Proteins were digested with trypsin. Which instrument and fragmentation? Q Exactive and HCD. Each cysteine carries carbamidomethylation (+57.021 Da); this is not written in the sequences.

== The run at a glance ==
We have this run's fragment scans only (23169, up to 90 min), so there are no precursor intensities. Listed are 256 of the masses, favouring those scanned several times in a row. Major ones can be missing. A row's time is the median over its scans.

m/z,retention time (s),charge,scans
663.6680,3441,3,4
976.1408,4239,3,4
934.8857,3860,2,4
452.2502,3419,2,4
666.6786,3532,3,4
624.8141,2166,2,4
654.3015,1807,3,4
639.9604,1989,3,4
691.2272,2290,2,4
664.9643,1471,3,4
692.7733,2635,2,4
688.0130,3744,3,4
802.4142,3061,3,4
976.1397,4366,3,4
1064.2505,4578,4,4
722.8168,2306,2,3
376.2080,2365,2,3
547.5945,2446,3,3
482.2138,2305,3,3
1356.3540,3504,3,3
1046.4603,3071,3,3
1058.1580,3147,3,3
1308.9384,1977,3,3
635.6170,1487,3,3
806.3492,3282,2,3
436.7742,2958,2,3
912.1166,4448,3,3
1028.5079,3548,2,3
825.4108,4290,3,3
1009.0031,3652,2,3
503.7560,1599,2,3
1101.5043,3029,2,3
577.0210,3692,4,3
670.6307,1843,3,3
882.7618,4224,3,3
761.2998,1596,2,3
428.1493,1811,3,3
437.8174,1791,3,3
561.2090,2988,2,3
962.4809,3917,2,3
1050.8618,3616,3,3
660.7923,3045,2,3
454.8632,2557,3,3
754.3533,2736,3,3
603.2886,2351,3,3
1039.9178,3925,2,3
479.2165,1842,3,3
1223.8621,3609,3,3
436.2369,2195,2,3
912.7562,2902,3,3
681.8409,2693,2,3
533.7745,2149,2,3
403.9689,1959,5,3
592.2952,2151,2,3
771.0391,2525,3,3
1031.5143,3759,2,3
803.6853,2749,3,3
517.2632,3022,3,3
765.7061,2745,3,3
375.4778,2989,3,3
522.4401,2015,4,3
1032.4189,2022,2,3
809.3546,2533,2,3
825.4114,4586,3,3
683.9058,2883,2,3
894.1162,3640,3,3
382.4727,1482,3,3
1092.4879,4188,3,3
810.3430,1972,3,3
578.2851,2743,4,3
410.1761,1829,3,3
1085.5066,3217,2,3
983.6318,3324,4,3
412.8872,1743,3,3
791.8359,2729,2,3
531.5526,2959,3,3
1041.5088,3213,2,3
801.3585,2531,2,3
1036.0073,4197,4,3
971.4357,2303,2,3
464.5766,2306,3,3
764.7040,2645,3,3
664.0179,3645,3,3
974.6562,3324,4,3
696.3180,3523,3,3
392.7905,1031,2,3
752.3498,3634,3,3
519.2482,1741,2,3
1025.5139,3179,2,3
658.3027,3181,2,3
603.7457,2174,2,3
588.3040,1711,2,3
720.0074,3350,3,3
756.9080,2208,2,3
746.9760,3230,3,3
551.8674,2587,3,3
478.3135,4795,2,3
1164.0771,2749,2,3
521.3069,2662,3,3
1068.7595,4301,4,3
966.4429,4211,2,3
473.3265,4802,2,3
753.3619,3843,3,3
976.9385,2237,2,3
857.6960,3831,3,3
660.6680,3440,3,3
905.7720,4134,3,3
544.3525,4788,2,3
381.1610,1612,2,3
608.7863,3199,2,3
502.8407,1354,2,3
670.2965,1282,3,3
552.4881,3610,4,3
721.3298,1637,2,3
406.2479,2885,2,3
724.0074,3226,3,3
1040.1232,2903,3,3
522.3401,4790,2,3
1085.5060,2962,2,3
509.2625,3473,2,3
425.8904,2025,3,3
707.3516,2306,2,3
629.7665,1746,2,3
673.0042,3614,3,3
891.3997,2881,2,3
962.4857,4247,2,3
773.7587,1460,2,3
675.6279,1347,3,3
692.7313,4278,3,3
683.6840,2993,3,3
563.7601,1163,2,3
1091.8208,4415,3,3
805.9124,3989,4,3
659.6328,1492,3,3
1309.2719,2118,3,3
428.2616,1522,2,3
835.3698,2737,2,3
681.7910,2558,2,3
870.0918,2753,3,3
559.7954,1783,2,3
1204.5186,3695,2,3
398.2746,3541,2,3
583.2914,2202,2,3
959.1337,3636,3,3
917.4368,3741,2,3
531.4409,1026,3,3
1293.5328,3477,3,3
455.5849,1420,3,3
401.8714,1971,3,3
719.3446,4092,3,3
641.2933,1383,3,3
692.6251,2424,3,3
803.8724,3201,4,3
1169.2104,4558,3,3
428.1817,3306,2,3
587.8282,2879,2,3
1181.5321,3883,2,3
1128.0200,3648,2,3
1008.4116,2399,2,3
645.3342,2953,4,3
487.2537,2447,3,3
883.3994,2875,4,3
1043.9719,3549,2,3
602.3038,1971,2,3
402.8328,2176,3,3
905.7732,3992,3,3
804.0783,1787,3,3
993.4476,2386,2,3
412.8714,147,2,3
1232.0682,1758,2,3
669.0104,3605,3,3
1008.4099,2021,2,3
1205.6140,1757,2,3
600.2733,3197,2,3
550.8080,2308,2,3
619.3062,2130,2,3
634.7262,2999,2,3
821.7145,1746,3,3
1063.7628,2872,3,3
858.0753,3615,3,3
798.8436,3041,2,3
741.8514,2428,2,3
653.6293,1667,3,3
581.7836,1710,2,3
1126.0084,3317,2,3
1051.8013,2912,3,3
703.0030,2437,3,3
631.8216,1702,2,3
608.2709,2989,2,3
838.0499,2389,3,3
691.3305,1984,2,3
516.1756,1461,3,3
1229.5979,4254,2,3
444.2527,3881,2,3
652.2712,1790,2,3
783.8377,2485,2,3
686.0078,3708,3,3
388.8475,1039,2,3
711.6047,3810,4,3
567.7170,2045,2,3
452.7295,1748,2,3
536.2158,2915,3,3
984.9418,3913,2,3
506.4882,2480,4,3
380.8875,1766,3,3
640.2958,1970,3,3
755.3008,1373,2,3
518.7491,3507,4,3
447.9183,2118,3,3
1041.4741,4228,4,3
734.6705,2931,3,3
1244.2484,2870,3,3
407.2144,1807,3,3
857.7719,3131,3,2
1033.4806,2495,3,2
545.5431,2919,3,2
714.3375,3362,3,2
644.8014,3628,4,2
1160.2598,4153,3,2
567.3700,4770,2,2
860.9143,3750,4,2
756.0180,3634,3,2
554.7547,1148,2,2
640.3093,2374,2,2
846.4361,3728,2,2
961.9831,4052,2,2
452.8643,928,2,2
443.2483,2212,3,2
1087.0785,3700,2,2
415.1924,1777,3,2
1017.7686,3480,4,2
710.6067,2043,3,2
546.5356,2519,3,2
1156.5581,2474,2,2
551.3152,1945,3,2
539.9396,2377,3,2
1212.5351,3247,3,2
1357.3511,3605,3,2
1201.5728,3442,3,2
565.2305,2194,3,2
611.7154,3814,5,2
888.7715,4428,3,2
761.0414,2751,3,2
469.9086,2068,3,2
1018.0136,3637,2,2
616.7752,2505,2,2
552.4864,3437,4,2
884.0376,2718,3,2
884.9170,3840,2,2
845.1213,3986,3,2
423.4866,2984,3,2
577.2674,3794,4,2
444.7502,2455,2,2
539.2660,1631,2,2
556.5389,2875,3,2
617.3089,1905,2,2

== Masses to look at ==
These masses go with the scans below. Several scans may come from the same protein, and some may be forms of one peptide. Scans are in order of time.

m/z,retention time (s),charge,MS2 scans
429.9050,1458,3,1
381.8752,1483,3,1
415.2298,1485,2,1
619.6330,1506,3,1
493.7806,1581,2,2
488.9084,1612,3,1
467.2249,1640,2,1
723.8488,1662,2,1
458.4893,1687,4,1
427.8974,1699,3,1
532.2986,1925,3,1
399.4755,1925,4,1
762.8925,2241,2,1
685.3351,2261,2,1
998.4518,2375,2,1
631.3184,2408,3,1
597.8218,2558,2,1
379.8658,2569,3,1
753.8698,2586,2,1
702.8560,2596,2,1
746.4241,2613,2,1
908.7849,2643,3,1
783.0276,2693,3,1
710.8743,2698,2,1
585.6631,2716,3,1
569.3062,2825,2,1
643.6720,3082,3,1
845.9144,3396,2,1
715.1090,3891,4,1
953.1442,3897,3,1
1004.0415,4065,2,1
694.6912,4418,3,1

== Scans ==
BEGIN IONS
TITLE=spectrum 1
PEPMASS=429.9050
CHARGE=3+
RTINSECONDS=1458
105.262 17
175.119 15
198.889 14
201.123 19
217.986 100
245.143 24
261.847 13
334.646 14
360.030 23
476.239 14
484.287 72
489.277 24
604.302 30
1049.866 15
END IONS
Peak assignments:
| m/z | ion |
|---|---|
| 175.119 | y1 +R |
| 489.277 | y4 +KAD |
| 245.143 | y4²⁺ |
| 604.302 | y5 +D |
Top candidate: TREALLDKADR
ID confidence: strong, 85%
Next best: anything else [very weak, 15%]

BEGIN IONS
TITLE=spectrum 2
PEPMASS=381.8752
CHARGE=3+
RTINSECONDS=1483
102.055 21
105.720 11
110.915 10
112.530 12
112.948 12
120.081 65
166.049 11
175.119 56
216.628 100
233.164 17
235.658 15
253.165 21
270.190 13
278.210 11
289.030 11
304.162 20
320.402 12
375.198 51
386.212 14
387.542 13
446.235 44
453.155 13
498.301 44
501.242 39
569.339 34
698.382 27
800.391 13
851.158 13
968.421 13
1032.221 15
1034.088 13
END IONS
Peak assignments:
| m/z | ion |
|---|---|
| 175.119 | y1 +R |
| 304.162 | y2 +E |
| 375.198 | y3 +A |
| 446.235 | y4 +A |
| 270.190 | b2 +LR |
| 498.301 | b4 +VE |
| 569.339 | b5 +A |
| 698.382 | b6 +E |
| 253.165 | b2-NH3 |
| 102.055 | imm. E |
Top candidate: LRVEAEAAER
ID confidence: very strong, 99%

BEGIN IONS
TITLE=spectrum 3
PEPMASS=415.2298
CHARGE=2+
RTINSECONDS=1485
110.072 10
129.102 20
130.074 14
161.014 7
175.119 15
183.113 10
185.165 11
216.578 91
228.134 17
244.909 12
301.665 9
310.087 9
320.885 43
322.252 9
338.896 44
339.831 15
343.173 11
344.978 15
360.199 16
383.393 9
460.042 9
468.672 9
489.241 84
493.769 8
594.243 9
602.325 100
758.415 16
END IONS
Peak assignments:
| m/z | ion |
|---|---|
| 175.119 | y1 +R |
| 360.199 | y3 +NA |
| 489.241 | y4 +E |
| 602.325 | y5 +L |
| 301.665 | y5²⁺ |
| 758.415 | y7 +GV |
| 228.134 | b3 +AGV |
| 343.173 | y3-NH3 |
Top candidate: AGVLENAR
ID confidence: very strong, 98%

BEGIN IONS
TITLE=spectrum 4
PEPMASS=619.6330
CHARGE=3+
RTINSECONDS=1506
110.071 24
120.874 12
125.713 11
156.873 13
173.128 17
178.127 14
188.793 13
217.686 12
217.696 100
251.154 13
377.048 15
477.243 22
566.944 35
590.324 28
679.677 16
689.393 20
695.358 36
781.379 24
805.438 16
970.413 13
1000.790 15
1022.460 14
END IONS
Peak assignments:
| m/z | ion |
|---|---|
| 477.243 | y5 |
| 590.324 | y6 +I |
| 689.393 | y7 +V |
| 695.358 | y14²⁺ |
| 781.379 | y16²⁺ +GD |
| 566.944 | y17³⁺ +H |
| 110.071 | imm. H |
Top candidate: SAHGDSRDGDAVVISSGAR
ID confidence: strong, 90%

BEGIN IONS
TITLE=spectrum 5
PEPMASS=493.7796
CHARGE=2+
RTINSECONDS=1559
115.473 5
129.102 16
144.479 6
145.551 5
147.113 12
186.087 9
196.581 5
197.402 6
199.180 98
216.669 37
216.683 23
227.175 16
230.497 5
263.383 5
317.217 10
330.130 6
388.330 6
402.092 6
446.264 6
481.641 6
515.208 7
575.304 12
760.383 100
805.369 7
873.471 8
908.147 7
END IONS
Peak assignments:
| m/z | ion |
|---|---|
| 147.113 | y1 +K |
| 317.217 | y3 +AV |
| 446.264 | y4 +E |
| 575.304 | y5 +E |
| 760.383 | y7 +GQ |
| 873.471 | y8 +I |
| 227.175 | b2 +II |
| 129.102 | y1-H2O |
| 199.180 | a2 |
| 186.087 | int. GQ |
| 330.130 | int. EEA |
Top candidate: IIGQEEAVK
ID confidence: very strong, 99%

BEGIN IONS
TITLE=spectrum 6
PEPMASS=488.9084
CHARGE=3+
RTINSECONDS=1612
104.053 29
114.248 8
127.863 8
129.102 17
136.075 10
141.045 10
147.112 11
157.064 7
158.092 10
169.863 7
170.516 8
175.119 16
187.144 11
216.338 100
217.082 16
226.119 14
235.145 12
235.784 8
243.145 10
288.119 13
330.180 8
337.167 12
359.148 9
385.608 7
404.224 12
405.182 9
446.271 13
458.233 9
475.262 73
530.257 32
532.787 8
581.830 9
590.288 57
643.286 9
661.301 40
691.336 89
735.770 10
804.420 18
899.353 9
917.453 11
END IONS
Peak assignments:
| m/z | ion |
|---|---|
| 175.119 | y1 +R |
| 404.224 | y3 +QT |
| 475.262 | y4 +A |
| 590.288 | y5 +D |
| 691.336 | y6 +T |
| 804.420 | y7 +L |
| 243.145 | b2 +NK |
| 330.180 | b3 +S |
| 530.257 | b5 +EA |
| 661.301 | b6 +M |
| 158.092 | y1-NH3 |
| 458.233 | y4-NH3 |
| 337.167 | y6-H2O²⁺ |
| 917.453 | y8-H2O |
| 226.119 | b2-NH3 |
| 643.286 | b6-H2O |
| 217.082 | int. SE |
| 288.119 | int. SEA |
| 104.053 | imm. M |
Top candidate: NKSEAMLTDAQTR
ID confidence: very strong, 99%

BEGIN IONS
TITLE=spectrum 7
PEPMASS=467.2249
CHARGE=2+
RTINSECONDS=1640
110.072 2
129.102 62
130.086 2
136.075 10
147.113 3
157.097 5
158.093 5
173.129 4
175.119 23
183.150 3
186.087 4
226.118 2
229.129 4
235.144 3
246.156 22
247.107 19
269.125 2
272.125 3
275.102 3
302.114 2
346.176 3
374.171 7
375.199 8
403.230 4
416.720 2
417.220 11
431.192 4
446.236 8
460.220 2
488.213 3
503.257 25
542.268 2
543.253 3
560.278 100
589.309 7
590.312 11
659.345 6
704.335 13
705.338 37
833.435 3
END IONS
Peak assignments:
| m/z | ion |
|---|---|
| 175.119 | y1 +R |
| 246.156 | y2 +A |
| 446.236 | y4 +EA |
| 503.257 | y5 +G |
| 705.338 | y7 +AM |
| 431.192 | b4 |
| 488.213 | b5 +G |
| 158.093 | y1-NH3 |
| 229.129 | y2-NH3 |
| 460.220 | a5 |
| 272.125 | int. EAA |
Top candidate: EVAMGEAAR
ID confidence: strong, 95%

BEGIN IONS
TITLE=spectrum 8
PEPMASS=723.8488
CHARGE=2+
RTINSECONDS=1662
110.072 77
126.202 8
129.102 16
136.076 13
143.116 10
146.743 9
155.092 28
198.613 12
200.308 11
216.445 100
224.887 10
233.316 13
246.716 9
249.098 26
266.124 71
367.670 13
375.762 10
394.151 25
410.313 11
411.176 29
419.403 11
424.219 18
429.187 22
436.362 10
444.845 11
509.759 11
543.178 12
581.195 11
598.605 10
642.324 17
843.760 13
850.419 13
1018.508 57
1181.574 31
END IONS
Peak assignments:
| m/z | ion |
|---|---|
| 424.219 | y4 |
| 642.324 | y6 +AF |
| 850.419 | y8 +HA |
| 1018.508 | y10 +PA |
| 509.759 | y10²⁺ |
| 1181.574 | y11 +Y |
| 266.124 | b2 +HQ |
| 429.187 | b3 +Y |
| 367.670 | b6²⁺ +PAH |
| 129.102 | y1-H2O |
| 249.098 | b2-NH3 |
| 411.176 | b3-H2O |
| 110.072 | imm. H |
| 136.076 | imm. Y |
Top candidate: HQYPAHAAFGGYK
ID confidence: very strong, 99%

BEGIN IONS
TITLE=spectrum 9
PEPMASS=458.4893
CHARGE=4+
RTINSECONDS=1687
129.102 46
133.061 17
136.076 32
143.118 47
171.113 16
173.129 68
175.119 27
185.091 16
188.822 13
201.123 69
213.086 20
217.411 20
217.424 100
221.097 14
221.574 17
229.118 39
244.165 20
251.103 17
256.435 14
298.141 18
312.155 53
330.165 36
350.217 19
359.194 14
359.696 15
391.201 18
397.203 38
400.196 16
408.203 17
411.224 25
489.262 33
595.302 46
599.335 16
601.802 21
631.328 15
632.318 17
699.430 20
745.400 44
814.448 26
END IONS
Peak assignments:
| m/z | ion |
|---|---|
| 244.165 | y2 +PK |
| 699.430 | y6 |
| 350.217 | y6²⁺ |
| 814.448 | y7 +N(deam) |
| 489.262 | y8²⁺ +Y |
| 595.302 | y10²⁺ +PD |
| 397.203 | y10³⁺ |
| 229.118 | b2 +ID |
| 330.165 | b3 +T |
| 129.102 | y1-H2O |
| 312.155 | b3-H2O |
| 411.224 | b4-H2O |
| 201.123 | a2 |
| 185.091 | int. PD-CO |
| 213.086 | int. PD |
| 136.076 | imm. Y |
Top candidate: IDTVVNPDYN(deam)GNRKPK
ID confidence: strong, 90%

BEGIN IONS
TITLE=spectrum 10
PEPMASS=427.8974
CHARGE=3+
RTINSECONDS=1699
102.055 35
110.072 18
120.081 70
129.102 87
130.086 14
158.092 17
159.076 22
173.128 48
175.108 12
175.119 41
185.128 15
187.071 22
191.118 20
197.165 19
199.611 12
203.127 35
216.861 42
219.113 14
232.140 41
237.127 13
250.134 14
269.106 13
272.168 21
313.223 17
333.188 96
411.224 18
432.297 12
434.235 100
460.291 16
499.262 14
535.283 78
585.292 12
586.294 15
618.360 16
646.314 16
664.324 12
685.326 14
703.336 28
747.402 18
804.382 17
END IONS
Peak assignments:
| m/z | ion |
|---|---|
| 175.119 | y1 +R |
| 232.140 | y2 +G |
| 333.188 | y3 +T |
| 434.235 | y4 +T |
| 535.283 | y5 +T |
| 664.324 | y6 +E |
| 313.223 | b3 +KIA |
| 460.291 | b4 +F |
| 618.360 | b6 +TG |
| 747.402 | b7 +E |
| 158.092 | y1-NH3 |
| 646.314 | y6-H2O |
| 703.336 | y7-H2O |
| 804.382 | y8-H2O |
| 272.168 | b5-H2O²⁺ |
| 432.297 | a4 |
| 159.076 | int. TG |
| 185.128 | int. IA |
| 187.071 | int. GE |
| 191.118 | int. AF-CO |
| 219.113 | int. AF |
| 102.055 | imm. E |
| 120.081 | imm. F |
Top candidate: KIAFTGETTTGR
ID confidence: very strong, 99%

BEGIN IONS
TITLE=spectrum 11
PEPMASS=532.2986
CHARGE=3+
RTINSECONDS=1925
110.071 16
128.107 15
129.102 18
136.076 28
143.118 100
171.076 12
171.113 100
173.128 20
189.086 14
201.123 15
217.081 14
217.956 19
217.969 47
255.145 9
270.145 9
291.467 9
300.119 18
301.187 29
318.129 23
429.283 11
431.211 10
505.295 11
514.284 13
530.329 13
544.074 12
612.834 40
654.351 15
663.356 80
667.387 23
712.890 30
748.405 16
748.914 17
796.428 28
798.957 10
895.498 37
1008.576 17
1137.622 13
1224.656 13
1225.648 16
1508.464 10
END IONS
Peak assignments:
| m/z | ion |
|---|---|
| 301.187 | y3 +GPK |
| 429.283 | y4 +K |
| 530.329 | y5 +T |
| 667.387 | y6 +H |
| 796.428 | y7 +E |
| 895.498 | y8 +V |
| 1008.576 | y9 +I |
| 1137.622 | y10 +E |
| 1224.656 | y11 +S |
| 612.834 | y11²⁺ |
| 663.356 | y12²⁺ +T |
| 712.890 | y13²⁺ +V |
| 748.405 | y14²⁺ +A |
| 171.113 | b2 +VA |
| 129.102 | y1-H2O |
| 654.351 | y12-H2O²⁺ |
| 143.118 | a2 |
| 171.076 | int. TS-H2O |
| 173.128 | int. VT-CO |
| 189.086 | int. TS |
| 201.123 | int. VT |
| 217.081 | int. SE |
| 300.119 | int. TSE-H2O |
| 318.129 | int. TSE |
| 431.211 | int. TSEI |
| 110.071 | imm. H |
| 748.914 | y14²⁺ 13C |
Top candidate: VAVTSEIVEHTKGPK
ID confidence: very strong, 99%

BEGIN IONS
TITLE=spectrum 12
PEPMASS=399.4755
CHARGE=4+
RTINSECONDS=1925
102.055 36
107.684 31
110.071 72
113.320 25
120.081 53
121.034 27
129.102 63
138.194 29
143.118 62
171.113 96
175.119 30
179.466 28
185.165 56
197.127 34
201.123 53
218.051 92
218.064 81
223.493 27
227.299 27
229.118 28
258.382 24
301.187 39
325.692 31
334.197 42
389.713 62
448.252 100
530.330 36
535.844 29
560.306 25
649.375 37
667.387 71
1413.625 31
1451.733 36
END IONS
Same neutral mass as scan 11, in a different charge state and at about the same time. Recurring here: scan 11's b2, y3, y5 and y6.
Peak assignments:
| m/z | ion |
|---|---|
| 301.187 | y3 +GPK |
| 530.330 | y5 +TK |
| 667.387 | y6 +H |
| 334.197 | y6²⁺ |
| 448.252 | y8²⁺ +VE |
| 171.113 | b2 +VA |
| 129.102 | y1-H2O |
| 649.375 | y6-H2O |
| 389.713 | y7-H2O²⁺ |
| 560.306 | y10-H2O²⁺ |
| 143.118 | a2 |
| 201.123 | int. VT |
| 229.118 | int. VE |
| 102.055 | imm. E |
| 110.071 | imm. H |
Top candidate: VAVTSEIVEHTKGPK
ID confidence: strong, 90%

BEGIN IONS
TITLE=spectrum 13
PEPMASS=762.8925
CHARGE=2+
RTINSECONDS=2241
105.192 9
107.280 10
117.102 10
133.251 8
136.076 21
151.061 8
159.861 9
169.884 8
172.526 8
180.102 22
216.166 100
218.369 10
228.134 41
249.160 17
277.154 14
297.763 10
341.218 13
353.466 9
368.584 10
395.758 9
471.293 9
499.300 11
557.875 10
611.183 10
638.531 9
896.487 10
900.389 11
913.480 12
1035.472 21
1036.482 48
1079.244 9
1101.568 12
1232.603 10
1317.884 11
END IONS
Peak assignments:
| m/z | ion |
|---|---|
| 499.300 | y5 |
| 913.480 | y10 |
| 1101.568 | y12 +TS |
| 277.154 | b2 +IY |
| 249.160 | a2 |
| 136.076 | imm. Y |
Top candidate: IYFTSGTGAQPVAGR
ID confidence: strong, 85%
Next best: anything else [very weak, 15%]

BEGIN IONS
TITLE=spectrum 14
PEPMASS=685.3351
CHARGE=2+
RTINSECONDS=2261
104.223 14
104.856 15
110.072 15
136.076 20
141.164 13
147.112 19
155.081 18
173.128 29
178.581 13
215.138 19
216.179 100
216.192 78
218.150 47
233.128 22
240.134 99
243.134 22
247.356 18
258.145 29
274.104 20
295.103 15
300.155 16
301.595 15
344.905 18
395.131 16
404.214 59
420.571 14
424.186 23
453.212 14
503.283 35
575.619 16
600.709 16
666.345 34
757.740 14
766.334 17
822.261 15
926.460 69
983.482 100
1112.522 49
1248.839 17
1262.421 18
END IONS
Peak assignments:
| m/z | ion |
|---|---|
| 147.112 | y1 +K |
| 218.150 | y2 +A |
| 404.214 | y4 +AD |
| 503.283 | y5 +V |
| 666.345 | y6 +Y |
| 926.460 | y8 +PY |
| 983.482 | y9 +G |
| 1112.522 | y10 +E |
| 258.145 | b3 +GSI |
| 240.134 | b3-H2O |
| 155.081 | int. GP |
| 215.138 | int. IE-CO |
| 243.134 | int. IE |
| 300.155 | int. IEG |
| 424.186 | int. PYY |
| 136.076 | imm. Y |
Top candidate: GSIEGPYYVADAK
ID confidence: very strong, 99%

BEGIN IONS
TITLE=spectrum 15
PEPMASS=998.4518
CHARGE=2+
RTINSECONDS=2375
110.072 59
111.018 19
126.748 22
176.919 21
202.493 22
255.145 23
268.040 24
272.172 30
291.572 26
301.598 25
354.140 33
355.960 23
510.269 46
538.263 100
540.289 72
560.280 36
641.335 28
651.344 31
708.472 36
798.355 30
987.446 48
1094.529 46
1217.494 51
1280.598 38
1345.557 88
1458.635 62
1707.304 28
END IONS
Peak assignments:
| m/z | ion |
|---|---|
| 272.172 | y2 +PR |
| 540.289 | y5 +PGN |
| 641.335 | y6 +T |
| 987.446 | y8 +WC |
| 1217.494 | y10 +DD |
| 1345.557 | y11 +Q |
| 1458.635 | y12 +I |
| 798.355 | y13²⁺ +H |
| 538.263 | b5 |
| 651.344 | b6 +I |
| 255.145 | y2-NH3 |
| 510.269 | a5 |
| 354.140 | int. SEH |
| 110.072 | imm. H |
Top candidate: AISEHIQDDWCTPGNPR
ID confidence: very strong, 99%

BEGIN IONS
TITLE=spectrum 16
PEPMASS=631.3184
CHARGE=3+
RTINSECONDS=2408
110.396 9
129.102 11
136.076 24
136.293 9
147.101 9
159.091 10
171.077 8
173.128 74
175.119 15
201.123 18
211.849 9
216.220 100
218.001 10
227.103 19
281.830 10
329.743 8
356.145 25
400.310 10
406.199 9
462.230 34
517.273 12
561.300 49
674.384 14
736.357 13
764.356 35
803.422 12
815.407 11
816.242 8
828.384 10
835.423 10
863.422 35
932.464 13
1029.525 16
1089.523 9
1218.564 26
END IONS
Peak assignments:
| m/z | ion |
|---|---|
| 175.119 | y1 +R |
| 462.230 | y4 +ASE |
| 561.300 | y5 +V |
| 674.384 | y6 +I |
| 803.422 | y7 +E |
| 932.464 | y8 +E |
| 1029.525 | y9 +P |
| 815.407 | y14²⁺ |
| 764.356 | b6 |
| 863.422 | b7 +V |
| 1089.523 | b9 +PE |
| 1218.564 | b10 +E |
| 173.128 | int. VT-CO |
| 201.123 | int. VT |
| 227.103 | int. PE |
| 356.145 | int. PEE |
| 136.076 | imm. Y |
Top candidate: YVTRDEVPEEIVASER
ID confidence: very strong, 99%

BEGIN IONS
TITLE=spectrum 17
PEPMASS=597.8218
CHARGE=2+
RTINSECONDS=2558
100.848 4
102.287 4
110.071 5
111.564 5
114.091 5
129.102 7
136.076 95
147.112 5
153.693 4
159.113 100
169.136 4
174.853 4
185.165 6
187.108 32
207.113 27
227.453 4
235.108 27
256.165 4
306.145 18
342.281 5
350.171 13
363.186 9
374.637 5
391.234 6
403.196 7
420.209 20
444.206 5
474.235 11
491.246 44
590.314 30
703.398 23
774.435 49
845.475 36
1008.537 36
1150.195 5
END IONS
Peak assignments:
| m/z | ion |
|---|---|
| 147.112 | y1 +K |
| 363.186 | y3 +SE |
| 420.209 | y4 +G |
| 491.246 | y5 +A |
| 590.314 | y6 +V |
| 703.398 | y7 +L |
| 774.435 | y8 +A |
| 845.475 | y9 +A |
| 1008.537 | y10 +Y |
| 187.108 | b2 +SV |
| 350.171 | b3 +Y |
| 129.102 | y1-H2O |
| 403.196 | b4-H2O |
| 474.235 | b5-H2O |
| 159.113 | a2 |
| 207.113 | int. YA-CO |
| 235.108 | int. YA |
| 256.165 | int. AAL |
| 306.145 | int. YAA |
| 136.076 | imm. Y |
Top candidate: SVYAALVAGSEK
ID confidence: very strong, 99%

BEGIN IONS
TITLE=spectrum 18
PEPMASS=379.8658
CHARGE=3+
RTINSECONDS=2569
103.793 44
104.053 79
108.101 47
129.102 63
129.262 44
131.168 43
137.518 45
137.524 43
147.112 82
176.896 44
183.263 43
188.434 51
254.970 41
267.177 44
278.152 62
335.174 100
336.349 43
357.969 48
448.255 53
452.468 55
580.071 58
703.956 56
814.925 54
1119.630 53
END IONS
Peak assignments:
| m/z | ion |
|---|---|
| 147.112 | y1 +K |
| 278.152 | y2 +M |
| 335.174 | y3 +G |
| 448.255 | y4 +I |
| 129.102 | y1-H2O |
| 104.053 | imm. M |
Top candidate: KIADMMIGMK
ID confidence: strong, 90%

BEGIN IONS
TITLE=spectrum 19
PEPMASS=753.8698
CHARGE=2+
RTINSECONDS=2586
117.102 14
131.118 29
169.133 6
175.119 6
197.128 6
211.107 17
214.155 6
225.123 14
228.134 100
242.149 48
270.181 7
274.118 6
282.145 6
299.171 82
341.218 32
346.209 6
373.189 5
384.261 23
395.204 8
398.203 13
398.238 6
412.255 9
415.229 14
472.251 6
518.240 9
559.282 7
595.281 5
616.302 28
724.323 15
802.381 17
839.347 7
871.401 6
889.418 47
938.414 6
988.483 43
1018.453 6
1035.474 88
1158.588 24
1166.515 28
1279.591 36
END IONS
Peak assignments:
| m/z | ion |
|---|---|
| 175.119 | y1 +R |
| 395.204 | y3 +GY |
| 595.281 | y5 +AE |
| 724.323 | y6 +E |
| 839.347 | y7 +D |
| 938.414 | y8 +V |
| 1035.474 | y9 +P |
| 518.240 | y9²⁺ |
| 1166.515 | y10 +M |
| 1279.591 | y11 +I |
| 228.134 | b2 +VQ |
| 341.218 | b3 +I |
| 472.251 | b4 +M |
| 1018.453 | y9-NH3 |
| 211.107 | b2-NH3 |
| 169.133 | int. PV-CO |
| 197.128 | int. PV |
| 214.155 | int. QI-CO |
| 242.149 | int. QI |
| 373.189 | int. QIM |
Top candidate: VQIMPVDEAEGYR
ID confidence: very strong, 99%

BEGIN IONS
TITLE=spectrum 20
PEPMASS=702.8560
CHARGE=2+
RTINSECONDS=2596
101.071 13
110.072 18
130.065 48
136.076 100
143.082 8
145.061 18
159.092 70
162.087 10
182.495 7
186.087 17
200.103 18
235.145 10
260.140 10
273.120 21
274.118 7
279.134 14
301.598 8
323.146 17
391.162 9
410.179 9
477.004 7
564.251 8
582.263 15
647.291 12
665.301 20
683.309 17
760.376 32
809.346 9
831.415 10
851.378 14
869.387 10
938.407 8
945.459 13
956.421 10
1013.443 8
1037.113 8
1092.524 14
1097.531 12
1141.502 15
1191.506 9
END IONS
Peak assignments:
| m/z | ion |
|---|---|
| 760.376 | y7 |
| 831.415 | y8 +A |
| 945.459 | y9 +N |
| 1092.524 | y10 +F |
| 143.082 | b2 +AA |
| 200.103 | b3 +G |
| 101.071 | imm. Q |
Top candidate: AAGLFNAPASQMAR
ID confidence: strong, 90%

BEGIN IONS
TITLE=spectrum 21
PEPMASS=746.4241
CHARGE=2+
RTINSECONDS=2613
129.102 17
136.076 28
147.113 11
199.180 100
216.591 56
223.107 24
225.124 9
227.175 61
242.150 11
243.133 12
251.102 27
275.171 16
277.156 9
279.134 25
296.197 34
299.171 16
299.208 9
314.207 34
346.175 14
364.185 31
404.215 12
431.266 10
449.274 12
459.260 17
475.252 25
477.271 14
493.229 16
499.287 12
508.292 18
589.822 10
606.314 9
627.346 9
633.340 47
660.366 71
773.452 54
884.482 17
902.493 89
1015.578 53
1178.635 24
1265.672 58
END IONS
Peak assignments:
| m/z | ion |
|---|---|
| 147.113 | y1 +K |
| 275.171 | y3 +GA |
| 404.215 | y4 +E |
| 475.252 | y5 +A |
| 660.366 | y7 +GK |
| 773.452 | y8 +I |
| 902.493 | y9 +E |
| 1015.578 | y10 +I |
| 508.292 | y10²⁺ |
| 1178.635 | y11 +Y |
| 589.822 | y11²⁺ |
| 1265.672 | y12 +S |
| 633.340 | y12²⁺ |
| 227.175 | b2 +IL |
| 314.207 | b3 +S |
| 477.271 | b4 +Y |
| 129.102 | y1-H2O |
| 884.482 | y9-H2O |
| 499.287 | y10-H2O²⁺ |
| 296.197 | b3-H2O |
| 459.260 | b4-H2O |
| 199.180 | a2 |
| 449.274 | a4 |
| 223.107 | int. SY-CO |
| 225.124 | int. IE-H2O |
| 243.133 | int. IE |
| 251.102 | int. SY |
| 277.156 | int. YI |
| 299.208 | int. IGK |
| 346.175 | int. LSY-H2O |
| 364.185 | int. LSY |
| 493.229 | int. SYIE |
| 136.076 | imm. Y |
Top candidate: ILSYIEIGKAEGAK
ID confidence: very strong, 99%

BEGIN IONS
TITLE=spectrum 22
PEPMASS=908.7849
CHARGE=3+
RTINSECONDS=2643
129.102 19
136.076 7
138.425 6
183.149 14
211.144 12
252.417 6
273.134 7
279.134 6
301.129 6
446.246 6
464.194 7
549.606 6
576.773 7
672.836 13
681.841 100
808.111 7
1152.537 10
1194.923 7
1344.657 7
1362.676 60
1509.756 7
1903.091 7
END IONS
Peak assignments:
| m/z | ion |
|---|---|
| 681.841 | y10²⁺ |
| 1362.676 | b13 |
| 129.102 | y1-H2O |
| 672.836 | y10-H2O²⁺ |
| 1344.657 | b13-H2O |
| 183.149 | int. PL-CO |
| 211.144 | int. PL |
| 136.076 | imm. Y |
Top candidate: SGVLIGFDPDFVDDVPLYWQQWK
ID confidence: weak, 60%
Next best: anything else [weak, 40%]

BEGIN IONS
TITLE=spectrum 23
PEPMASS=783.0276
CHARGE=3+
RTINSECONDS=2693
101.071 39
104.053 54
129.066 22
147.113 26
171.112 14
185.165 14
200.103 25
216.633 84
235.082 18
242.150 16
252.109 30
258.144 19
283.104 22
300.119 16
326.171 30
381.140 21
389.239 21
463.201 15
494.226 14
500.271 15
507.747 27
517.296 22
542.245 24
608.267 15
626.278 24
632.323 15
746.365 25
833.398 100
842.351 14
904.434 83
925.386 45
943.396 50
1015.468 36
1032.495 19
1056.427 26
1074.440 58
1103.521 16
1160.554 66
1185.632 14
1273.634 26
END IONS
Peak assignments:
| m/z | ion |
|---|---|
| 147.113 | y1 +K |
| 389.239 | y3 +LE |
| 517.296 | y4 +Q |
| 632.323 | y5 +D |
| 746.365 | y6 +N |
| 833.398 | y7 +S |
| 904.434 | y8 +A |
| 1032.495 | y9 +Q |
| 1103.521 | y10 +A |
| 1160.554 | y11 +G |
| 1273.634 | y12 +I |
| 626.278 | b6 |
| 842.351 | b8 +TD |
| 943.396 | b9 +T |
| 1074.440 | b10 +M |
| 258.144 | y2-H2O |
| 500.271 | y4-NH3 |
| 1015.468 | y9-NH3 |
| 507.747 | y9-H2O²⁺ |
| 283.104 | b3-H2O |
| 381.140 | b4-NH3 |
| 494.226 | b5-NH3 |
| 608.267 | b6-H2O |
| 925.386 | b9-H2O |
| 1056.427 | b10-H2O |
| 101.071 | a1 |
| 129.066 | int. GA |
| 171.112 | int. IG |
| 200.103 | int. AQ |
| 242.150 | int. QL |
| 326.171 | int. DPL |
| 542.245 | int. PLDTD |
| 104.053 | imm. M |
Top candidate: QGDPLDTDTMIGAQASNDQLEK
ID confidence: very strong, 99%

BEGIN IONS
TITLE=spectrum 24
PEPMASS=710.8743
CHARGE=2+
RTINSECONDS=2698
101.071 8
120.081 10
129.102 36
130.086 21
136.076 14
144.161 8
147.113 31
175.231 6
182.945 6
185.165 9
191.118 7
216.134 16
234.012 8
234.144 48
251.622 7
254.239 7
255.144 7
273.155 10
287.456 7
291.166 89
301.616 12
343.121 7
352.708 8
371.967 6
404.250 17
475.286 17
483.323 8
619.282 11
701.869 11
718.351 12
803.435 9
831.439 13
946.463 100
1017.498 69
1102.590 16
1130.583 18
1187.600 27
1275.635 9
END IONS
Peak assignments:
| m/z | ion |
|---|---|
| 147.113 | y1 +K |
| 234.144 | y2 +S |
| 291.166 | y3 +G |
| 404.250 | y4 +I |
| 475.286 | y5 +A |
| 619.282 | b5 |
| 718.351 | b6 +V |
| 831.439 | b7 +I |
| 946.463 | b8 +D |
| 1017.498 | b9 +A |
| 1130.583 | b10 +I |
| 1187.600 | b11 +G |
| 129.102 | y1-H2O |
| 130.086 | y1-NH3 |
| 216.134 | y2-H2O |
| 273.155 | y3-H2O |
| 191.118 | a2 |
| 803.435 | a7 |
| 1102.590 | a10 |
| 701.869 | prec-H2O²⁺ |
| 120.081 | imm. F |
Top candidate: AFRDEVIDAIGSK
ID confidence: very strong, 99%

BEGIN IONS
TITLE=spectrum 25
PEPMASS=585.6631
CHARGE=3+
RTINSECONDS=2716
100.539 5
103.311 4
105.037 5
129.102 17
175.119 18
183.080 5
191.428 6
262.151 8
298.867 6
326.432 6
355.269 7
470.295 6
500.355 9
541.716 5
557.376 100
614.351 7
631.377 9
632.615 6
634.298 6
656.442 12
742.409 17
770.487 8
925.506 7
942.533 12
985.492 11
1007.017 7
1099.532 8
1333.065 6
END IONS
Peak assignments:
| m/z | ion |
|---|---|
| 175.119 | y1 +R |
| 500.355 | y4 +LLV |
| 557.376 | y5 +G |
| 656.442 | y6 +V |
| 770.487 | y7 +N |
| 942.533 | y9 +GD |
| 355.269 | b3 +KLL |
| 470.295 | b4 +D |
| 614.351 | b6 +SG |
| 742.409 | b7 +Q |
| 985.492 | b10 +AGD |
| 1099.532 | b11 +N |
| 925.506 | y9-NH3 |
Top candidate: KLLDSGQAGDNVGLLVR
ID confidence: very strong, 99%

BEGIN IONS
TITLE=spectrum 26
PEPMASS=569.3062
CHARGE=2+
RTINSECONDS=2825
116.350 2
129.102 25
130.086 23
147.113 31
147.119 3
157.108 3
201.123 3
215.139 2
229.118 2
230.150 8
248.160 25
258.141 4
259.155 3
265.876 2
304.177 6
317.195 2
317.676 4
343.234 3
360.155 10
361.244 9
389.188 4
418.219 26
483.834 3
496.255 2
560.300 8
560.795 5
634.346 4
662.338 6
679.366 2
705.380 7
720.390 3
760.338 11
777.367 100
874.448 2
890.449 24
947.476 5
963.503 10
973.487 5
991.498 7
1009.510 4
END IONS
Peak assignments:
| m/z | ion |
|---|---|
| 147.113 | y1 +K |
| 248.160 | y2 +T |
| 361.244 | y3 +L |
| 720.390 | y6 +PFD |
| 304.177 | b2 +RF |
| 418.219 | b3 +N |
| 258.141 | b4²⁺ +P |
| 662.338 | b5 +F |
| 777.367 | b6 +D |
| 389.188 | b6²⁺ |
| 890.449 | b7 +L |
| 991.498 | b8 +T |
| 496.255 | b8²⁺ |
| 129.102 | y1-H2O |
| 130.086 | y1-NH3 |
| 230.150 | y2-H2O |
| 343.234 | y3-H2O |
| 760.338 | b6-NH3 |
| 973.487 | b8-H2O |
| 634.346 | a5 |
| 963.503 | a8 |
| 560.300 | prec-H2O²⁺ |
| 560.795 | prec-NH3²⁺ |
| 201.123 | int. DL-CO |
| 215.139 | int. LT |
| 229.118 | int. DL |
| 360.155 | int. PFD |
Top candidate: RFNPFDLTK
ID confidence: very strong, 99%

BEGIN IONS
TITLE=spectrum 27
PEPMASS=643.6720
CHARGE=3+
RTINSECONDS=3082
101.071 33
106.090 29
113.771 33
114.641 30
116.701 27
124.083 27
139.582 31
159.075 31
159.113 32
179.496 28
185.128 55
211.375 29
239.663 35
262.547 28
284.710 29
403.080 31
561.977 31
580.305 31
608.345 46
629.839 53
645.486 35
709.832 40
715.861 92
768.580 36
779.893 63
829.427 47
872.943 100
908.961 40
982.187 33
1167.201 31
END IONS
Peak assignments:
| m/z | ion |
|---|---|
| 580.305 | y10²⁺ |
| 629.839 | y11²⁺ +V |
| 715.861 | y13²⁺ +GD |
| 779.893 | y14²⁺ +Q |
| 829.427 | y15²⁺ +V |
| 872.943 | y16²⁺ +S |
| 185.128 | b2 +LA |
| 101.071 | imm. Q |
Top candidate: LASVQGDVAESVEALRER
ID confidence: strong, 90%

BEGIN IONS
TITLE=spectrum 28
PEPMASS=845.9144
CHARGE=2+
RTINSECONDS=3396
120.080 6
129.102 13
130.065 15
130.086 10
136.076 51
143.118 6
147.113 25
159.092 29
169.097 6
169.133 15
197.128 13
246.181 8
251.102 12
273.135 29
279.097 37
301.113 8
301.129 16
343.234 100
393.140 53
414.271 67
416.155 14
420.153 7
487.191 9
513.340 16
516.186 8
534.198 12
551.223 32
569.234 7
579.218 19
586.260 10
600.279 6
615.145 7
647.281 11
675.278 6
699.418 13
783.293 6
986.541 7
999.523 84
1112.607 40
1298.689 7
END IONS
Peak assignments:
| m/z | ion |
|---|---|
| 147.113 | y1 +K |
| 246.181 | y2 +V |
| 343.234 | y3 +P |
| 414.271 | y4 +A |
| 513.340 | y5 +V |
| 699.418 | y6 +W |
| 999.523 | y9 +GNE |
| 1112.607 | y10 +I |
| 1298.689 | y11 +W |
| 279.097 | b2 +YD |
| 393.140 | b3 +N |
| 579.218 | b4 +W |
| 129.102 | y1-H2O |
| 130.086 | y1-NH3 |
| 675.278 | b5-NH3 |
| 251.102 | a2 |
| 551.223 | a4 |
| 169.097 | int. AP |
| 169.133 | int. PV-CO |
| 197.128 | int. PV |
| 273.135 | int. NW-CO |
| 301.113 | int. GNE |
| 301.129 | int. NW |
| 416.155 | int. DNW |
| 487.191 | int. GNEW |
| 136.076 | imm. Y |
| 159.092 | imm. W |
Top candidate: YDNWIGNEWVAPVK
ID confidence: very strong, 99%

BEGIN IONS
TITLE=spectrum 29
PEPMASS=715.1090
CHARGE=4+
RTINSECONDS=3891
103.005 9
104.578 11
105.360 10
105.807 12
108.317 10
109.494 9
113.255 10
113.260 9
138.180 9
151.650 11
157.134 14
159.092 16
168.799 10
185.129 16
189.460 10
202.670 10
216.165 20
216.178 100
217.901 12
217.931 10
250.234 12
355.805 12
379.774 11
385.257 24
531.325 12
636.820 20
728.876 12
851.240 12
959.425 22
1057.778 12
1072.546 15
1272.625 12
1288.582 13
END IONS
Peak assignments:
| m/z | ion |
|---|---|
| 385.257 | y3 +PIR |
| 1072.546 | y9 |
| 1272.625 | y11 +AE |
| 636.820 | y11²⁺ |
| 728.876 | y13²⁺ +AL |
| 185.129 | b2 +IA |
| 959.425 | b8 |
| 1288.582 | b11 +LES |
| 157.134 | a2 |
| 159.092 | imm. W |
Top candidate: IADRMEENLESIALAESWDNGKPIR
ID confidence: strong, 90%

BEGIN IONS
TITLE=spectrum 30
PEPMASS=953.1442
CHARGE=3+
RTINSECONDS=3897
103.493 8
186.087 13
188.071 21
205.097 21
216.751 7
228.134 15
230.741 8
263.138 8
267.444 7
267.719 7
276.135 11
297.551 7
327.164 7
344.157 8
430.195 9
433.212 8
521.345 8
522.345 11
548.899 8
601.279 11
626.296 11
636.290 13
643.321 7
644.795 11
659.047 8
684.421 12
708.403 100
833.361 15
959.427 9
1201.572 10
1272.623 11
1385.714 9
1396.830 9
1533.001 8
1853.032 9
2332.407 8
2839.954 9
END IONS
Peak assignments:
| m/z | ion |
|---|---|
| 684.421 | y6 |
| 1272.623 | y11 |
| 1385.714 | y12 +L |
| 959.427 | b8 |
| 601.279 | b10²⁺ +LE |
| 644.795 | b11²⁺ +S |
| 636.290 | b11-NH3²⁺ |
Top candidate: IADRMEENLESIALAESWDNGKPIR
ID confidence: strong, 90%

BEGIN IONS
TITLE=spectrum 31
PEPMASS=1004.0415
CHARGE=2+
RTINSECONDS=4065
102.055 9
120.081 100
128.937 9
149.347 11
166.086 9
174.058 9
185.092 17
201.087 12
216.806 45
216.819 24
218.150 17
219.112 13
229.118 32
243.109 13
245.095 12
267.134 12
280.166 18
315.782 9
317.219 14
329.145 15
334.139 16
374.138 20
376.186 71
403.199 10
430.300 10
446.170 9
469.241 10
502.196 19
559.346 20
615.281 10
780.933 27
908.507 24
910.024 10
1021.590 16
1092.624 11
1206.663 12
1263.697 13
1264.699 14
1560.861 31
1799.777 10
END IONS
Peak assignments:
| m/z | ion |
|---|---|
| 218.150 | y2 +AK |
| 317.219 | y3 +V |
| 430.300 | y4 +L |
| 559.346 | y5 +E |
| 908.507 | y8 +YSV |
| 1021.590 | y9 +I |
| 1092.624 | y10 +A |
| 1206.663 | y11 +N |
| 1263.697 | y12 +G |
| 1560.861 | y15 +PSL |
| 780.933 | y15²⁺ |
| 229.118 | b2 +LD |
| 376.186 | b3 +F |
| 185.092 | int. PS |
| 219.112 | int. FA |
| 243.109 | int. GNA |
| 334.139 | int. DFA |
| 403.199 | int. FAPS |
| 469.241 | int. PSLGN |
| 102.055 | imm. E |
| 120.081 | imm. F |
| 1264.699 | y12 13C |
Top candidate: LDFAPSLGNAIYSVELVAK
ID confidence: very strong, 99%

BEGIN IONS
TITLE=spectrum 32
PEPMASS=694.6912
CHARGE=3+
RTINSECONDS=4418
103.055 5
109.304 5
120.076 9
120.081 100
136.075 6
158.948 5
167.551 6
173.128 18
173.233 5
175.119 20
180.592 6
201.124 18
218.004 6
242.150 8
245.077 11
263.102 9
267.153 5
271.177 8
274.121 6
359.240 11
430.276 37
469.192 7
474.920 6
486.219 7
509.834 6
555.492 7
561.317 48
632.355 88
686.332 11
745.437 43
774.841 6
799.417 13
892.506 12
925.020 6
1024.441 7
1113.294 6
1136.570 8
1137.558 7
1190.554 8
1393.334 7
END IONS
Peak assignments:
| m/z | ion |
|---|---|
| 175.119 | y1 +R |
| 359.240 | y3 +AI |
| 430.276 | y4 +A |
| 561.317 | y5 +M |
| 632.355 | y6 +A |
| 745.437 | y7 +L |
| 892.506 | y8 +F |
| 1136.570 | y10 +DE |
| 201.124 | b2 +SL |
| 686.332 | b6 |
| 799.417 | b7 +I |
| 1190.554 | b10 +FDE |
| 271.177 | y2-NH3 |
| 173.128 | a2 |
| 242.150 | int. IQ |
| 245.077 | int. ED |
| 263.102 | int. FD |
| 274.121 | int. AMA |
| 486.219 | int. IQED |
| 120.081 | imm. F |
Top candidate: SLIQEDIFDEFLAMAAIR
ID confidence: very strong, 99%

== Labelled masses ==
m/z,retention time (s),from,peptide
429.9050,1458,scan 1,TREALLDKADR
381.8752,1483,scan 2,LRVEAEAAER
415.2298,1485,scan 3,AGVLENAR
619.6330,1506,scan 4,SAHGDSRDGDAVVISSGAR
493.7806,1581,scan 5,IIGQEEAVK
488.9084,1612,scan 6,NKSEAMLTDAQTR
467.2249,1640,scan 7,EVAMGEAAR
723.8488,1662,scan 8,HQYPAHAAFGGYK
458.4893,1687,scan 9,IDTVVNPDYN(deam)GNRKPK
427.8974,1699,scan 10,KIAFTGETTTGR
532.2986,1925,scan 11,VAVTSEIVEHTKGPK
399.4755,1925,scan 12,VAVTSEIVEHTKGPK
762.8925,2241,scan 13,IYFTSGTGAQPVAGR
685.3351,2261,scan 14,GSIEGPYYVADAK
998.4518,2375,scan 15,AISEHIQDDWCTPGNPR
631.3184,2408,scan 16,YVTRDEVPEEIVASER
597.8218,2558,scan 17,SVYAALVAGSEK
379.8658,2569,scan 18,KIADMMIGMK
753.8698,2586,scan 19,VQIMPVDEAEGYR
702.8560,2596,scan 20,AAGLFNAPASQMAR
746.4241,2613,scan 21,ILSYIEIGKAEGAK
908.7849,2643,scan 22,SGVLIGFDPDFVDDVPLYWQQWK (uncertain)
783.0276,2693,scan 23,QGDPLDTDTMIGAQASNDQLEK
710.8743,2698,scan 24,AFRDEVIDAIGSK
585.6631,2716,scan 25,KLLDSGQAGDNVGLLVR
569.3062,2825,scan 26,RFNPFDLTK
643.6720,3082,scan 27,LASVQGDVAESVEALRER
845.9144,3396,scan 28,YDNWIGNEWVAPVK
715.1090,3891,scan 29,IADRMEENLESIALAESWDNGKPIR
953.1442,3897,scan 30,IADRMEENLESIALAESWDNGKPIR
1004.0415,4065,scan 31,LDFAPSLGNAIYSVELVAK
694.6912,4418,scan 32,SLIQEDIFDEFLAMAAIR